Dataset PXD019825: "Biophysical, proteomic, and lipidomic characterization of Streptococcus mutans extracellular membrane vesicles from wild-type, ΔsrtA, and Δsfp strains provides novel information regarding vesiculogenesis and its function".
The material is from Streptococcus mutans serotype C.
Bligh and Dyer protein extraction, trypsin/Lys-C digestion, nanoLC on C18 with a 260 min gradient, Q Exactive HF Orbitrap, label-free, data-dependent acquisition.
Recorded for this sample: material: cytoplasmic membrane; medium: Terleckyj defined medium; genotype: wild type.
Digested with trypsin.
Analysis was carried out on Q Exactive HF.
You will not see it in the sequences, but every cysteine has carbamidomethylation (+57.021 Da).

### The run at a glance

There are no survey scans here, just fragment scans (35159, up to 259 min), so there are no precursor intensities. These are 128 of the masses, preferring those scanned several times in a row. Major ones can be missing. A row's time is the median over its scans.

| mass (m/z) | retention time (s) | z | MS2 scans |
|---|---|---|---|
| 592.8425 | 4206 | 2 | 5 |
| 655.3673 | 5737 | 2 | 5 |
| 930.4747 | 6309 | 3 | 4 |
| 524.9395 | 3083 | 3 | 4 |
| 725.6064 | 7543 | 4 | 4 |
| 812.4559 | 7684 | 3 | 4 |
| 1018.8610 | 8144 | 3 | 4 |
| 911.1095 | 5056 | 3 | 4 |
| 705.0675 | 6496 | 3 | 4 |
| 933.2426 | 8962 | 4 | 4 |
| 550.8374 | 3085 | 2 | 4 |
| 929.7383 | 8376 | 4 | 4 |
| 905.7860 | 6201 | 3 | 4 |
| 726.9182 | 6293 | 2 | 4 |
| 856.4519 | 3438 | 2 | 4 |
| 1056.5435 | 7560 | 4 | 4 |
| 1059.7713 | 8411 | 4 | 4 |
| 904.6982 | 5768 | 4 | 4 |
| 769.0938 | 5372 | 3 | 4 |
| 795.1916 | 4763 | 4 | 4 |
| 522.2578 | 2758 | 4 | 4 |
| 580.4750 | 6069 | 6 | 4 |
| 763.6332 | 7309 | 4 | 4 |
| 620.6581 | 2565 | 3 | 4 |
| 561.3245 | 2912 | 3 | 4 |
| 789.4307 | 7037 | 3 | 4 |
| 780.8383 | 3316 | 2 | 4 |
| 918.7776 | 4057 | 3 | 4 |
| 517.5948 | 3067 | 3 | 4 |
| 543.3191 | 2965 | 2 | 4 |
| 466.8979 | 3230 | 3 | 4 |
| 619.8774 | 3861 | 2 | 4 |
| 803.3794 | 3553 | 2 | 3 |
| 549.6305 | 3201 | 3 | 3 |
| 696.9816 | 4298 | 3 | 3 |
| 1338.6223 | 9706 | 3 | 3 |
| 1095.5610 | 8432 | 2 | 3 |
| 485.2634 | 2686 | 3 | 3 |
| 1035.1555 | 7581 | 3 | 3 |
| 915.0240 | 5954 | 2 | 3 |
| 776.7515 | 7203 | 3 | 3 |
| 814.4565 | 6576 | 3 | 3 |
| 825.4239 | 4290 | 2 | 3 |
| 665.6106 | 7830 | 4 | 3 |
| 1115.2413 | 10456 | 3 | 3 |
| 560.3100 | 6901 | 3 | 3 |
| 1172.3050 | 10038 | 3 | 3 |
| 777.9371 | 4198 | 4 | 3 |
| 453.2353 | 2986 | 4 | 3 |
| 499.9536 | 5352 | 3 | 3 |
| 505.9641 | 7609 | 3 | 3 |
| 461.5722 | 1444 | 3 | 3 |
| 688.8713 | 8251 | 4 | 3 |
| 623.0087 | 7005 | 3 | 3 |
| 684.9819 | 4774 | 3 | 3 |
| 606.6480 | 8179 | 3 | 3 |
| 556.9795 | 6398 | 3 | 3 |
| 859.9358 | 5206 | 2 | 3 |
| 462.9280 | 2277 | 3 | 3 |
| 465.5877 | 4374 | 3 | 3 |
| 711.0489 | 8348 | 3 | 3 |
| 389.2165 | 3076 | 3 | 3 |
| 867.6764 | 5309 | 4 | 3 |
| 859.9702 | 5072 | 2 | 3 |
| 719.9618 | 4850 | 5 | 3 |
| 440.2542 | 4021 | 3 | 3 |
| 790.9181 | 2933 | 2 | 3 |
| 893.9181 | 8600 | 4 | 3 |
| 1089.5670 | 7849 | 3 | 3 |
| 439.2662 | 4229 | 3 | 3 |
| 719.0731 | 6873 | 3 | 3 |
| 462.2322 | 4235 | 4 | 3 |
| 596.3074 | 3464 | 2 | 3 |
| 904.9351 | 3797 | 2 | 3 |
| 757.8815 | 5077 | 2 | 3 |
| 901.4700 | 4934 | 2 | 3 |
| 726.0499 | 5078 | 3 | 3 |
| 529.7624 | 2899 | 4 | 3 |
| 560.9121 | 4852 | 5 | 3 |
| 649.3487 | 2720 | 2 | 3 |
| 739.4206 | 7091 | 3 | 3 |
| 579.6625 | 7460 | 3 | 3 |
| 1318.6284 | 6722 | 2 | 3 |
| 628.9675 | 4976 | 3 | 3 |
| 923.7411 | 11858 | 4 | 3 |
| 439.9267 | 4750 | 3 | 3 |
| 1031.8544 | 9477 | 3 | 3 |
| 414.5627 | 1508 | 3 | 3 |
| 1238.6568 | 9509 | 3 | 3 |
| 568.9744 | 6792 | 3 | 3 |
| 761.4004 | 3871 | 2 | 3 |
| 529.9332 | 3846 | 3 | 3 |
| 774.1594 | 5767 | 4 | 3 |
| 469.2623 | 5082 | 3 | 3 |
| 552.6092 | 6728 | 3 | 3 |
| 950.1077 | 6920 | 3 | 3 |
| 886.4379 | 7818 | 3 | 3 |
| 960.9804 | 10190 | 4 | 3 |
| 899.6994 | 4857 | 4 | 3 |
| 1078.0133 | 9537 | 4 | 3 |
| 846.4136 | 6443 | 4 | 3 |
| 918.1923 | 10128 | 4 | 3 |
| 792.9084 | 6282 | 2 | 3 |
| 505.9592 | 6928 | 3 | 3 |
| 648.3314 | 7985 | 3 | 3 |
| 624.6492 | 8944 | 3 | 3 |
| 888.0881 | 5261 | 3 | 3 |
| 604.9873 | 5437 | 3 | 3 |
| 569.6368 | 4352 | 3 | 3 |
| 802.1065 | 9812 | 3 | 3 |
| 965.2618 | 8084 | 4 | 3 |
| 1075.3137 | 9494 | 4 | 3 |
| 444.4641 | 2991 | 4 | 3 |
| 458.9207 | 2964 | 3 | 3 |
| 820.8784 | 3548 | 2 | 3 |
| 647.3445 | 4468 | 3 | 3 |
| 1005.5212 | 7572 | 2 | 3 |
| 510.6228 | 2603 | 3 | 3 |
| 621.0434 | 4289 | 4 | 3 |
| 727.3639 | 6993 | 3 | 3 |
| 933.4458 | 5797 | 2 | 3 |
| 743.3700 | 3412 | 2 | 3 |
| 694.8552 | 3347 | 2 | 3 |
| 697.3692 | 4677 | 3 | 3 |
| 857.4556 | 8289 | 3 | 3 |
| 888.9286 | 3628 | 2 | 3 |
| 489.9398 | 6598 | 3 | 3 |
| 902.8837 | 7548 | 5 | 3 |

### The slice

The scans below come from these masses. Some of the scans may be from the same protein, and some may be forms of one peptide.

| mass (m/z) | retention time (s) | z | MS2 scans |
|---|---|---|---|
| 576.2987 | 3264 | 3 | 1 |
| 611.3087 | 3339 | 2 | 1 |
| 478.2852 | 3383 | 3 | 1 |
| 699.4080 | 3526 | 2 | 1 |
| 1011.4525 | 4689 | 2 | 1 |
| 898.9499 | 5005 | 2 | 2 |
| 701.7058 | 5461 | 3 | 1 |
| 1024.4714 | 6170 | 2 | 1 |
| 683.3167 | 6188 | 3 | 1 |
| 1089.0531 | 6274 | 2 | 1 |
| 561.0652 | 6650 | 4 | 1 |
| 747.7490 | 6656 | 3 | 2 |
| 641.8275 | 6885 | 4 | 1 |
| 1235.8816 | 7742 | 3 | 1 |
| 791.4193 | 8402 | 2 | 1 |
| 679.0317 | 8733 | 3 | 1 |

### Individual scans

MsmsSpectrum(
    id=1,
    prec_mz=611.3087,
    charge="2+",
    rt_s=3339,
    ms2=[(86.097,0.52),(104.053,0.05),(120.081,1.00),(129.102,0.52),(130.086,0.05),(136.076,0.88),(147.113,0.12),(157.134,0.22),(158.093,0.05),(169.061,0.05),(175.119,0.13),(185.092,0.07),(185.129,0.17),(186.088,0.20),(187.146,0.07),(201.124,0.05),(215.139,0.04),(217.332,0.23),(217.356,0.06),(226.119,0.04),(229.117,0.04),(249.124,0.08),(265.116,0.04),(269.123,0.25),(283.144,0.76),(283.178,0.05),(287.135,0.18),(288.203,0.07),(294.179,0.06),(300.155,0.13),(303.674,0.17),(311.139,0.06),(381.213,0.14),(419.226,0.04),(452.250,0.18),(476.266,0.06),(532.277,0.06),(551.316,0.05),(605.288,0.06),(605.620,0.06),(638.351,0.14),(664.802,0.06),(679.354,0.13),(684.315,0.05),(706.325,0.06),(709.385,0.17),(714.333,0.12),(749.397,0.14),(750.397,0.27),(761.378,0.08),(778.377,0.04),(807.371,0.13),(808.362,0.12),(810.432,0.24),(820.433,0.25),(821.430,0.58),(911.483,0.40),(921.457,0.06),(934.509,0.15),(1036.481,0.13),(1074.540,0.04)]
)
Peptide: FYTTASVASFK (prob. 0.99)
Source protein: Glutamate racemase (murI, Q8DSQ5)
Fragment ions: immonium F (120.08); immonium Y (136.08); a(2) (283.14); y(1)-H2O (129.10); y(9) (911.48); y(8) (810.43); y(4) (452.25); y(7) (709.39); y(3) (381.21); y(6) (638.35); y(1) (147.11); b(2) (311.14); y(2) (294.18); y(1)-NH3 (130.09); y(5) (551.32); int(YT) (265.12); y(10) (1074.54)

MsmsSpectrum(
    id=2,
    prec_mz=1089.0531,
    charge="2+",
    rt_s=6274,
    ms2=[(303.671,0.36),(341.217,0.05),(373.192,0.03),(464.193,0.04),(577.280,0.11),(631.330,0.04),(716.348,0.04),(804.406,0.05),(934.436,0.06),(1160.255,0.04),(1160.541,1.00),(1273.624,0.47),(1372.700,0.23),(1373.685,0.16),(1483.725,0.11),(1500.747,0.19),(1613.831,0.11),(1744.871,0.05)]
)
Peptide: VAGGFMLQVLPEASEEEITR as its M+1 isotope (prob. 0.90)
Source protein: 33 kDa chaperonin (hslO, Q8CWZ3)
Fragment ions: y(10) (1160.54); y(11) (1273.62); y(12) (1372.70); y(13) (1500.75); y(14) (1613.83); y(13)-NH3 (1483.73); y(8) (934.44); b(8) (804.41); y(15) (1744.87); int(LQV) (341.22); int(MLQ) (373.19)

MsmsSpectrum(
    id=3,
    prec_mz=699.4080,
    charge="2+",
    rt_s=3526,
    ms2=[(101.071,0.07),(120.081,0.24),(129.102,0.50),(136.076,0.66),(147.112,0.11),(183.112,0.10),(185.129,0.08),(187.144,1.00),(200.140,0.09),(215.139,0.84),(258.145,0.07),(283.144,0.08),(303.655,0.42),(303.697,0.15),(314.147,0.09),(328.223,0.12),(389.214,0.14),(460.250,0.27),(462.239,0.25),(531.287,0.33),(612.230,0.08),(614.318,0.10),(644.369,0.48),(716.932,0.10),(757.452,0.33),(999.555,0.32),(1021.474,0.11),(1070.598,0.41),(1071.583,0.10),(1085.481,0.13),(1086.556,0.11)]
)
Peptide: TLIANQILAANQK (prob. 0.99)
Source protein: 33 kDa chaperonin (hslO, Q8CWZ3)
Fragment ions: a(2) (187.14); b(2) (215.14); y(1)-H2O (129.10); y(6) (644.37); y(10) (1070.60); y(7) (757.45); y(5) (531.29); y(9) (999.56); y(4) (460.25); y(3) (389.21); b(3) (328.22); y(1) (147.11); int(ANQ) (314.15); int(IA) (185.13); immonium Q (101.07); y(2)-NH3 (258.15)

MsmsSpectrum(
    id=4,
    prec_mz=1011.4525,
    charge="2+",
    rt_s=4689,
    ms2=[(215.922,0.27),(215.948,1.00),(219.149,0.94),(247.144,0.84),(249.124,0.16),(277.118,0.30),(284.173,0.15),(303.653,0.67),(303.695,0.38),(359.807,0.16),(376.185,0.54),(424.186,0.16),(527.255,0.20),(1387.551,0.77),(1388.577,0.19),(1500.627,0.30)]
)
Peptide: VFEFLDEEEIEDENHK (prob. 0.90)
Source protein: ABC transporter ATP-binding protein (IGS65_003580, A0AAX1K4F0)
Fragment ions: a(2) (219.15); b(2) (247.14); b(3) (376.19); y(4) (527.26); int(FEF) (424.19); y(2) (284.17)

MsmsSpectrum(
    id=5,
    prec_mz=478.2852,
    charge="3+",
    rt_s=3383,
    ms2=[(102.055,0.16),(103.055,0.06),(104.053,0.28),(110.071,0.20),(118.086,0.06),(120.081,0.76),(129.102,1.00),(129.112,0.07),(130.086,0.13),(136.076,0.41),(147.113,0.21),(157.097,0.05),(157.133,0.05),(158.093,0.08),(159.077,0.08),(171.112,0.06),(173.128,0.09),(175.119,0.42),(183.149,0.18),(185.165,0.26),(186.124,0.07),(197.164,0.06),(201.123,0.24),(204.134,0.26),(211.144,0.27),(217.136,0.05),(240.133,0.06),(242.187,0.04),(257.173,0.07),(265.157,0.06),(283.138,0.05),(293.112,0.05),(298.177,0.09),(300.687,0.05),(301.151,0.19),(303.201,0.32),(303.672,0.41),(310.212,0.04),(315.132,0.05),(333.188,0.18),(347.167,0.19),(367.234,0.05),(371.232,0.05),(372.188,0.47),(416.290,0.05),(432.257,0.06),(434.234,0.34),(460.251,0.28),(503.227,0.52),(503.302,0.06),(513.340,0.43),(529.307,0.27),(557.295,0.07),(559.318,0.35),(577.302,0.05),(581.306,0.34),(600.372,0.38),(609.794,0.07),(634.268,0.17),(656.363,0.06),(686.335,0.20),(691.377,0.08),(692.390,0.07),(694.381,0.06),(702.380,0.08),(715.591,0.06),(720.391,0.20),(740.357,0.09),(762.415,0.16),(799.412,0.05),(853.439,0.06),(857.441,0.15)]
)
Peptide: KIVYESLSPLVGK (prob. 0.99)
Source protein: Glutamate racemase (murI, Q8DSQ5)
Fragment ions: y(1)-H2O (129.10); y(5) (513.34); immonium Y (136.08); y(6) (600.37); y(3) (303.20); y(2) (204.13); y(1) (147.11); b(6) (720.39); immonium E (102.06); y(1)-NH3 (130.09); int(LSP) (298.18); b(6)-H2O (702.38); y(5) 2+ (257.17); y(2)-H2O (186.12); y(4) (416.29); y(6) 2+ (300.69); int(PLVG) (367.23); int(PLV) (310.21); b(2) (242.19)
Apparently also in the isolation window: LGDKYYLFTASR/3 at m/z 478.59, with b(2) (171.11); y(1) (175.12); y(3) (333.19); y(4) (434.23); y(5) (581.31); b(6) (740.36); b(7) (853.44)

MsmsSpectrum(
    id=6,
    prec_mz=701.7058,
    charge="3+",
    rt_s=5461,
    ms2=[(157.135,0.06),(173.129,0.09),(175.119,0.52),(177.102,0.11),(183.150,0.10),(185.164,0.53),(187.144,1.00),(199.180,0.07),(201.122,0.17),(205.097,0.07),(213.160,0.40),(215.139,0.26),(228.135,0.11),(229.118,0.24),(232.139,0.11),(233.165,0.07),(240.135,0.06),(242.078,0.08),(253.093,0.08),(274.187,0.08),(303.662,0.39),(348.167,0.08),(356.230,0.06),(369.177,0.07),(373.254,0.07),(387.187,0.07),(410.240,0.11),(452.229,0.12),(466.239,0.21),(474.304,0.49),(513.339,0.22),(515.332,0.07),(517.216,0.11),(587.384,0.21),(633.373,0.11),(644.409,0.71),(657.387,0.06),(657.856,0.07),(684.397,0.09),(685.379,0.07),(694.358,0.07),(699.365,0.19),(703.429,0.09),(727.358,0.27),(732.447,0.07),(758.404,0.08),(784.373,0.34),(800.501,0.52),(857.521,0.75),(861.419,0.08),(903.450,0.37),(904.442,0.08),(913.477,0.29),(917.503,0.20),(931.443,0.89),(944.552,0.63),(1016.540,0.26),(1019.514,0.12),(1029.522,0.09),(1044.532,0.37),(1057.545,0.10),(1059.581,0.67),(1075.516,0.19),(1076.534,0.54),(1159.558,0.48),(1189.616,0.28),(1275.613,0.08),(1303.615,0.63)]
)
Peptide: MDNRPIGFLDSGVGGLTVVR (prob. 0.99)
Source protein: Glutamate racemase (murI, Q8DSQ5)
Fragment ions: int(LT-CO) (187.14); b(8) (931.44); y(9) (857.52); y(6) (644.41); y(11) (1059.58); y(10) (944.55); b(12) (1303.62); y(1) (175.12); y(8) (800.50); y(4) (474.30); b(10) (1159.56); a(8) (903.45); b(9) (1044.53); b(7) (784.37); b(6) (727.36); int(LT) (215.14); a(9) (1016.54); int(LD) (229.12); y(5) (587.38); a(6) (699.37); int(TV) (201.12); b(4) (517.22); int(GGL) (228.14); int(GF-CO) (177.10); int(TV-CO) (173.13); y(7)-NH3 (684.40); y(2) (274.19); a(12) (1275.61); y(3) (373.25); int(GF) (205.10); y(3)-NH3 (356.23)

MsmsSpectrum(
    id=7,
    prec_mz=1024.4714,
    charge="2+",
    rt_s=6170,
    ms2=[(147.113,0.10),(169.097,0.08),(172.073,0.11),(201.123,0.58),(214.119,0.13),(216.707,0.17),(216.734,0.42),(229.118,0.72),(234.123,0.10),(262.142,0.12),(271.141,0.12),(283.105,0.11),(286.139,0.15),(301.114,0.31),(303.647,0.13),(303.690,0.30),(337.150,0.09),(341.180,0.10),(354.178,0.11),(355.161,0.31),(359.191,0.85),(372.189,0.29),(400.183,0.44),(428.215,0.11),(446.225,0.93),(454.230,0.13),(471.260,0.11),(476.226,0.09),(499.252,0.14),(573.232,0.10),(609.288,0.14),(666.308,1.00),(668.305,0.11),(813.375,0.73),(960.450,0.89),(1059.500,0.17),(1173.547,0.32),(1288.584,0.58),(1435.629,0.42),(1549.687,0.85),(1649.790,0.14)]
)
Peptide: VEGNVNFDNVFFGYSPDK (prob. 0.99)
Source protein: ABC transporter ATP-binding protein (IGS65_003580, A0AAX1K4F0)
Fragment ions: y(6) (666.31); y(4) (446.23); y(8) (960.45); y(3) (359.19); y(13) (1549.69); y(7) (813.38); b(2) (229.12); a(2) (201.12); y(11) (1288.58); b(4) (400.18); y(12) (1435.63); y(10) (1173.55); int(EGN) (301.11); a(4) (372.19); y(9) (1059.50); b(3) (286.14); b(5) (499.25); y(5) (609.29); int(NV) (214.12); int(GNV) (271.14); y(2) (262.14); int(GN) (172.07); y(4)-H2O (428.22); int(EGN-H2O) (283.11); y(3)-H2O (341.18); y(1) (147.11)

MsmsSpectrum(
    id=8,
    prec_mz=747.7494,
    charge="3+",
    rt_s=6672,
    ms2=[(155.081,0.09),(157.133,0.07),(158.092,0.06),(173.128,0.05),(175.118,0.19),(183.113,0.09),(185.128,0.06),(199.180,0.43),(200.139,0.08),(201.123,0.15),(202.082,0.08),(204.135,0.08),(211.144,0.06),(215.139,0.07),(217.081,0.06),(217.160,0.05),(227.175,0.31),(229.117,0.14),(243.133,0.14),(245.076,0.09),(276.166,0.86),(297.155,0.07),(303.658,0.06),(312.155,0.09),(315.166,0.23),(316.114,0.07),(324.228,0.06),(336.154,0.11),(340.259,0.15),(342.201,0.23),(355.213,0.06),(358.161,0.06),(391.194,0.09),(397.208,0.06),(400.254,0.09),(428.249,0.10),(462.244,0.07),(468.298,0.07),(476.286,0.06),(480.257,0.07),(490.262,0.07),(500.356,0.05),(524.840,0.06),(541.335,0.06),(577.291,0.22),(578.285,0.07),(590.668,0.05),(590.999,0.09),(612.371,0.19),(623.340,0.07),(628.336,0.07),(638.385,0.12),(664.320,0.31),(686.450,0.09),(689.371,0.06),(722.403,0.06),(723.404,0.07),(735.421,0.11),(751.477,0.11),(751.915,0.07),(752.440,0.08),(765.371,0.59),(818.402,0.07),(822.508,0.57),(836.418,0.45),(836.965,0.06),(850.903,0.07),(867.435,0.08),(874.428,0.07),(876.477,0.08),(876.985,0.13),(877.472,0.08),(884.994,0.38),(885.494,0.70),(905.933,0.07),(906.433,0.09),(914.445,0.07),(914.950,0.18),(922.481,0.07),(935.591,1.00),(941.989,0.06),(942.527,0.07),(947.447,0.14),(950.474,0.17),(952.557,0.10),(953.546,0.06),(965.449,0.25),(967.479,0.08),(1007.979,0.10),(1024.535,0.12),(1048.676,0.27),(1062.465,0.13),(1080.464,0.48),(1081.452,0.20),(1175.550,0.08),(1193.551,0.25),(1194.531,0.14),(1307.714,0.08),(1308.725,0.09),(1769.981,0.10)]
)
Peptide: ALLKDAPLLILDEATSSVDTR (prob. 0.99)
Source protein: ABC transporter ATP-binding protein (IGS65_003580, A0AAX1K4F0)
Fragment ions: b(9) (935.59); y(2) (276.17); y(7) (765.37); b(8) (822.51); y(10) (1080.46); y(8) (836.42); int(LL-CO) (199.18); y(6) (664.32); int(LL) (227.18); b(10) (1048.68); y(9) (965.45); y(11) (1193.55); int(ILD) (342.20); y(5) (577.29); y(1) (175.12); b(6) (612.37); int(LLI) (340.26); int(LD) (229.12); y(9)-H2O (947.45); y(10)-H2O (1062.47); y(3) (391.19); int(DE) (245.08); y(11)-H2O (1175.55); y(4) (490.26); a(2) (157.13); int(DEA) (316.11); b(9) 2+ (468.30); y(8)-H2O (818.40); y(1)-NH3 (158.09); b(2) (185.13); int(PL) (211.14); int(PLL) (324.23); b(5) (541.34); b(10) 2+ (524.84); int(LDE) (358.16); b(7) 2+ (355.21); int(DT) (217.08); int(DAPL) (397.21)
Apparently also in the isolation window: LSNLIEVTAYIPGIGHNLQEHSVVLIR/4 at m/z 747.17, with b(2) (201.12); b(3) (315.17); b(4) (428.25); y(4) (500.36); y(6) (686.45); y(8) (952.56)

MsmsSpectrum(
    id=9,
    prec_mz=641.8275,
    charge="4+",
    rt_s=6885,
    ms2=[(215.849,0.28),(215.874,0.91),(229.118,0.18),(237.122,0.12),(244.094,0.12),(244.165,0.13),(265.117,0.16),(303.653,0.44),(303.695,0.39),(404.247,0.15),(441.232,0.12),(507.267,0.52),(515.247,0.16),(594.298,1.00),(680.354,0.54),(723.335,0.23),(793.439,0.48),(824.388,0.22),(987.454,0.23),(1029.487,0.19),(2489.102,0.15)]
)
Peptide: KEVHDAFAMVLQDTWLFEGTVK (prob. 0.60)
Source protein: ABC transporter ATP-binding protein (IGS65_003580, A0AAX1K4F0), if the peptide is right
Fragment ions: y(6) (680.35); y(7) (793.44); b(9) (1029.49); b(9) 2+ (515.25); y(4) (404.25)
Apparently also in the isolation window: GNPTLEVEVYTESGAFGR/3 at m/z 642.64, with y(5) (507.27); y(6) (594.30); y(7) (723.34); y(8) (824.39)

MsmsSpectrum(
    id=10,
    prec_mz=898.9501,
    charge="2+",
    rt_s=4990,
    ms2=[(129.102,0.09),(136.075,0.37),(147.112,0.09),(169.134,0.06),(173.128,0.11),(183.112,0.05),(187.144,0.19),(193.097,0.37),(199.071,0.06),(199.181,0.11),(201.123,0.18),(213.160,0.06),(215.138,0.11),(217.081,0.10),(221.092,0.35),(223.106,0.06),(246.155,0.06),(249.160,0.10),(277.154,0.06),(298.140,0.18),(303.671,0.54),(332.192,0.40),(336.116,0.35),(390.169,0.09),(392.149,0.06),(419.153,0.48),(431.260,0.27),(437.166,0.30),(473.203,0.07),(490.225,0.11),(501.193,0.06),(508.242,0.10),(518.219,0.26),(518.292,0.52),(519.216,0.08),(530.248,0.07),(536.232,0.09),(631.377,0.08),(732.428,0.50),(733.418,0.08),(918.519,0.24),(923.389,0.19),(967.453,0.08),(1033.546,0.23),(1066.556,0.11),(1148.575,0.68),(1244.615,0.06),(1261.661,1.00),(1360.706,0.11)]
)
Peptide: GYDTVLDDSVTLSVGQK (prob. 0.99)
Source protein: ABC transporter ATP-binding protein (IGS65_003580, A0AAX1K4F0)
Fragment ions: y(12) (1261.66); y(11) (1148.58); y(5) (518.29); y(7) (732.43); b(4)-H2O (419.15); y(3) (332.19); immonium Y (136.08); a(2) (193.10); b(3) (336.12); b(2) (221.09); b(4) (437.17); y(4) (431.26); b(5)-H2O (518.22); y(9) (918.52); y(10) (1033.55); int(TL-CO) (187.14); int(TV) (201.12); int(TV-CO) (173.13); int(TL) (215.14); int(DT) (217.08); a(5) (508.24); b(5) (536.23); y(1)-H2O (129.10); y(1) (147.11); y(6) (631.38); int(VL) (213.16); int(DT-H2O) (199.07); int(TV-H2O) (183.11)

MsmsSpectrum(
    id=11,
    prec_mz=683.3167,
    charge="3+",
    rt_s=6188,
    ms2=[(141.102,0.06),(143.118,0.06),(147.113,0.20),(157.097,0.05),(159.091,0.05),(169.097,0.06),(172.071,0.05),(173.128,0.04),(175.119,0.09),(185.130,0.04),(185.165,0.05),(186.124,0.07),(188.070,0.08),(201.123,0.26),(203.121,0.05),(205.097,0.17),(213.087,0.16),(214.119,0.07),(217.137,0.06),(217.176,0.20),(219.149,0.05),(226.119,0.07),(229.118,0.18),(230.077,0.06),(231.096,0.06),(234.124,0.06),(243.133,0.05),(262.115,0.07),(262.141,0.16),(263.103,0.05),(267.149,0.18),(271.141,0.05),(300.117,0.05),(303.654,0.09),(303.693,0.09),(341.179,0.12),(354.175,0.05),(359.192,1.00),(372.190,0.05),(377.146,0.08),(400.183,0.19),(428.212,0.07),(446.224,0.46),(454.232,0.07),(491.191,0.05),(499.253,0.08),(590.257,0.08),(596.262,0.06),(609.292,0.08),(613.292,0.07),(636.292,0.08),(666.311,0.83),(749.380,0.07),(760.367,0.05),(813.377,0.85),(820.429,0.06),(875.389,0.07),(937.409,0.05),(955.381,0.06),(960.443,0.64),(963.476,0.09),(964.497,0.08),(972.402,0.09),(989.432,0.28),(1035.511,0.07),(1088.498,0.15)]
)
The same neutral mass as scan 7, at another charge and at about the same time. The peaks in common include that scan's y(1), y(2), y(3), y(4), y(5), y(6), y(7) and y(8).
Peptide: VEGNVNFDNVFFGYSPDK (prob. 0.99)
Source protein: ABC transporter ATP-binding protein (IGS65_003580, A0AAX1K4F0)
Fragment ions: y(3) (359.19); y(7) (813.38); y(6) (666.31); y(8) (960.44); y(4) (446.22); b(9) (989.43); a(2) (201.12); y(1) (147.11); b(4) (400.18); b(2) (229.12); int(FG) (205.10); y(2) (262.14); int(PD) (213.09); b(10) (1088.50); y(3)-H2O (341.18); b(9)-NH3 (972.40); int(NFD) (377.15); b(5) (499.25); y(5) (609.29); b(6) (613.29); b(8) (875.39); int(NV-CO) (186.12); y(4)-H2O (428.21); int(NV) (214.12); b(6)-NH3 (596.26); int(DN) (230.08); a(4) (372.19); int(SPD) (300.12); int(GNV) (271.14); int(FD) (263.10); b(7) (760.37); int(GN) (172.07); int(NFDN) (491.19)

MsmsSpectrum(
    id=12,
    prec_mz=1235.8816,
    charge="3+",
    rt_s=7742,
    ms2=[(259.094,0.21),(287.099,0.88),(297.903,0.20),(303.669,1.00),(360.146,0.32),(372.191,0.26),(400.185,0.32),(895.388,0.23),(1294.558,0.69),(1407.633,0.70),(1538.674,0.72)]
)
Peptide: DGNIIEQGSHDQLMAENGFYADLYNSQFTEEVA (prob. 0.60)
Source protein: ABC transporter ATP-binding protein (IGS65_003580, A0AAX1K4F0), if the peptide is right
Fragment ions: b(3) (287.10); b(14) (1538.67); b(13) (1407.63); b(12) (1294.56); b(4) (400.19)

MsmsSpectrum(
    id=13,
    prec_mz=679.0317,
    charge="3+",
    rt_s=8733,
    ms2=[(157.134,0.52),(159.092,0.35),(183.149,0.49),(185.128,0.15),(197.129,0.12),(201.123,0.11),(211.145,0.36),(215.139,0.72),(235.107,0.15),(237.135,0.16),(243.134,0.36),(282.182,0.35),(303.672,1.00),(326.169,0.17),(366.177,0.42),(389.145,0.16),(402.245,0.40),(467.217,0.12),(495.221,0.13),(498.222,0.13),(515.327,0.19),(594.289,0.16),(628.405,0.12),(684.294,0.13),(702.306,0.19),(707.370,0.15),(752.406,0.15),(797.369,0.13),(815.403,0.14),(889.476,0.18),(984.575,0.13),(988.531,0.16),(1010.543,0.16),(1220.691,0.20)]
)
Peptide: EIASDWLPLAIEVEHVTL (prob. 0.60)
Source protein: Glutamate racemase (murI, Q8DSQ5), if the peptide is right
Fragment ions: a(2) (215.14); int(VEH) (366.18); b(2) (243.13); immonium W (159.09); int(PLA) (282.18); y(11) (1220.69); b(6) (702.31); y(9) (1010.54); int(SDW) (389.15); b(7) (815.40); b(6)-H2O (684.29); int(EVEH) (495.22); b(5)-H2O (498.22); b(7)-H2O (797.37)

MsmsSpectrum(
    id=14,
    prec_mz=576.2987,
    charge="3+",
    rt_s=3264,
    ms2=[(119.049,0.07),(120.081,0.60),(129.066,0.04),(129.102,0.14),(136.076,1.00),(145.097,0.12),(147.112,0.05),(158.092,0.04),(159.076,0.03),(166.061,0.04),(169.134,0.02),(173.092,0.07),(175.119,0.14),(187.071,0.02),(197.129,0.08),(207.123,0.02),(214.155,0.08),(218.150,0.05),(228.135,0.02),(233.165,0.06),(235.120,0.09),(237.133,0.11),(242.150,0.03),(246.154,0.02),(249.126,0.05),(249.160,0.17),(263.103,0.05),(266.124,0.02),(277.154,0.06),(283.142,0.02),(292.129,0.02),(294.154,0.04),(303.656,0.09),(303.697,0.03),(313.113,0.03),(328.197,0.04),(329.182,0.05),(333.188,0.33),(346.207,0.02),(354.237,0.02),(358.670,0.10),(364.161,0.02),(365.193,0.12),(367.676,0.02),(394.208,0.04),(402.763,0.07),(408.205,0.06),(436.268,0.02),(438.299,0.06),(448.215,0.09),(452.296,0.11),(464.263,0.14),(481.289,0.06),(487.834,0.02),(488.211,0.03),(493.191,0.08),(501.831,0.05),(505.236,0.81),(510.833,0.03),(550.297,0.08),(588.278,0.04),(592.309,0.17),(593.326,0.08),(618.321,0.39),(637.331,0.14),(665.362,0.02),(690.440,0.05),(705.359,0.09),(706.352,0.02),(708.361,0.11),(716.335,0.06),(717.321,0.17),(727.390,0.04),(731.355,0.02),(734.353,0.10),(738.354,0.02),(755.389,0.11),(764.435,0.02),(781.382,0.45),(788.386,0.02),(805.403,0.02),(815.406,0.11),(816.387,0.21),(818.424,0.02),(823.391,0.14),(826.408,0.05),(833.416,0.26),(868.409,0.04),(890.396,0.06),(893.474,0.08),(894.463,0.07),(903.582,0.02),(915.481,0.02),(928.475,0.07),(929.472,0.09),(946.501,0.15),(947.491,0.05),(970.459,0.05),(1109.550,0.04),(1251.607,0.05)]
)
Peptide: QLPHEEVIYIGDSAR (prob. 0.99)
Source protein: Glutamate racemase (murI, Q8DSQ5)
Fragment ions: immonium Y (136.08); y(5) (505.24); y(7) (781.38); y(6) (618.32); y(3) (333.19); b(7) (833.42); b(7)-NH3 (816.39); b(6)-NH3 (717.32); int(IY-CO) (249.16); b(8) (946.50); y(1) (175.12); b(7)-H2O (815.41); b(6) (734.35); b(6)-H2O 2+ (358.67); int(PHEEVI) (705.36); int(PH) (235.12); b(8)-NH3 (929.47); y(4) (448.22); a(2) (214.16); y(8) (894.46); b(7)-H2O 2+ (408.21); int(IY) (277.15); b(6)-H2O (716.34); y(1)-NH3 (158.09); b(5)-H2O 2+ (294.15); b(5)-NH3 (588.28); int(SA) (159.08); y(5)-NH3 (488.21); b(2) (242.15); int(PHE) (364.16); int(PH-CO) (207.12); a(6) (706.35); b(6) 2+ (367.68); y(2) (246.15)
Apparently also in the isolation window: VHGAVQYFDASGFQAK/3 at m/z 575.62, with y(1) (147.11); y(2) (218.15); b(2) (237.13); y(3) (346.21); b(4) (365.19); b(5) (464.26); y(5) (550.30); y(6) (637.33); y(8) (823.39); y(9) (970.46)

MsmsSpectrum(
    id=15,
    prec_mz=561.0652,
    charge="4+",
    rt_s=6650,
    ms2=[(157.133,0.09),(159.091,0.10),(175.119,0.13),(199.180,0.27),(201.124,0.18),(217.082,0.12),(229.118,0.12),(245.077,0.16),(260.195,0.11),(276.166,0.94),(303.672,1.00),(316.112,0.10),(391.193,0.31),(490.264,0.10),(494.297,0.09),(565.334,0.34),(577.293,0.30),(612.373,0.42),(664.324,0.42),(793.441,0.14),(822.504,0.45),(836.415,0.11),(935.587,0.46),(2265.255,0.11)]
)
The same neutral mass as scan 8, at another charge and at about the same time. Shared peaks include that scan's b(9), y(1), y(2), y(3), y(4), y(5), y(6) and y(8).
Peptide: ALLKDAPLLILDEATSSVDTR (prob. 0.98)
Source protein: ABC transporter ATP-binding protein (IGS65_003580, A0AAX1K4F0)
Fragment ions: y(2) (276.17); b(9) (935.59); b(8) (822.50); y(6) (664.32); b(6) (612.37); y(3) (391.19); y(5) (577.29); int(LD-CO) (201.12); int(DE) (245.08); y(1) (175.12); int(LD) (229.12); int(DT) (217.08); y(8) (836.42); int(DEA) (316.11); y(4) (490.26); a(2) (157.13)

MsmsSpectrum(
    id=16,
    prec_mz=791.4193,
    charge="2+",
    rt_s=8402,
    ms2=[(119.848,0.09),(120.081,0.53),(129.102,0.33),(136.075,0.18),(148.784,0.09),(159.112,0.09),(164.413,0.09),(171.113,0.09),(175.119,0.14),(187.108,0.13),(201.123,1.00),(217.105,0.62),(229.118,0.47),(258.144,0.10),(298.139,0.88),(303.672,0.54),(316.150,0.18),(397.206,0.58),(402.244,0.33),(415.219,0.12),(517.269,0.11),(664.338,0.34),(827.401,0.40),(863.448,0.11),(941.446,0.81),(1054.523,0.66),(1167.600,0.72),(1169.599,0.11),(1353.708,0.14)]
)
Peptide: DISVLLNYFDLNR (prob. 0.99)
Source protein: Glutamate racemase (murI, Q8DSQ5)
Fragment ions: a(2) (201.12); b(3)-H2O (298.14); y(7) (941.45); y(9) (1167.60); y(8) (1054.52); b(4)-H2O (397.21); immonium F (120.08); b(2) (229.12); y(6) (827.40); y(5) (664.34); y(3) (402.24); b(3) (316.15); immonium Y (136.08); y(1) (175.12); y(11) (1353.71); int(SV) (187.11); b(4) (415.22); y(4) (517.27); int(SV-CO) (159.11)

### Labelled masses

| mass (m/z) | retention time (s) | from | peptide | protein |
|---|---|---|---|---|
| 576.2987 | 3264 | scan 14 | QLPHEEVIYIGDSAR | murI |
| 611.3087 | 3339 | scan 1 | FYTTASVASFK | murI |
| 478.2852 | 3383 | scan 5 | KIVYESLSPLVGK | murI |
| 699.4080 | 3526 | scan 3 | TLIANQILAANQK | hslO |
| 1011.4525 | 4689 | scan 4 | VFEFLDEEEIEDENHK | ABC transporter ATP-binding protein (A0AAX1K4F0) |
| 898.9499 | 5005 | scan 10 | GYDTVLDDSVTLSVGQK | ABC transporter ATP-binding protein (A0AAX1K4F0) |
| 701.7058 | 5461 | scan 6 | MDNRPIGFLDSGVGGLTVVR | murI |
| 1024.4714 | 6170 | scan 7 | VEGNVNFDNVFFGYSPDK | ABC transporter ATP-binding protein (A0AAX1K4F0) |
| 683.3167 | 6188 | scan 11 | VEGNVNFDNVFFGYSPDK | ABC transporter ATP-binding protein (A0AAX1K4F0) |
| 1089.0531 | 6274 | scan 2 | VAGGFMLQVLPEASEEEITR as its M+1 isotope | hslO |
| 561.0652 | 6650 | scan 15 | ALLKDAPLLILDEATSSVDTR | ABC transporter ATP-binding protein (A0AAX1K4F0) |
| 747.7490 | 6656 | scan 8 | ALLKDAPLLILDEATSSVDTR | ABC transporter ATP-binding protein (A0AAX1K4F0) |
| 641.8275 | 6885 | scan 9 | KEVHDAFAMVLQDTWLFEGTVK (uncertain) | ABC transporter ATP-binding protein (A0AAX1K4F0), if the peptide is right |
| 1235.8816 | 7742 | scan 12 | DGNIIEQGSHDQLMAENGFYADLYNSQFTEEVA (uncertain) | ABC transporter ATP-binding protein (A0AAX1K4F0), if the peptide is right |
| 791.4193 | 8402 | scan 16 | DISVLLNYFDLNR | murI |
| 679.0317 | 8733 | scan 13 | EIASDWLPLAIEVEHVTL (uncertain) | murI, if the peptide is right |

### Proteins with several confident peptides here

- Scans 1, 5, 6, 14 and 16: 5 peptides of Glutamate racemase (murI, Q8DSQ5). These scans cover residues 1-20, 25-39, 163-175, 213-225 and 236-246 of its 264 residues. Scan 13 may belong here too.
- Scans 2 and 3: 2 peptides of 33 kDa chaperonin (hslO, Q8CWZ3). These scans cover residues 45-57 and 170-189 of its 290 residues.
- Scans 4, 7, 8, 10, 11 and 15: 4 peptides of ABC transporter ATP-binding protein (IGS65_003580, A0AAX1K4F0). These scans cover residues 318-333, 340-357, 469-485 and 493-513 of its 584 residues. Scans 9 and 12 may belong here too.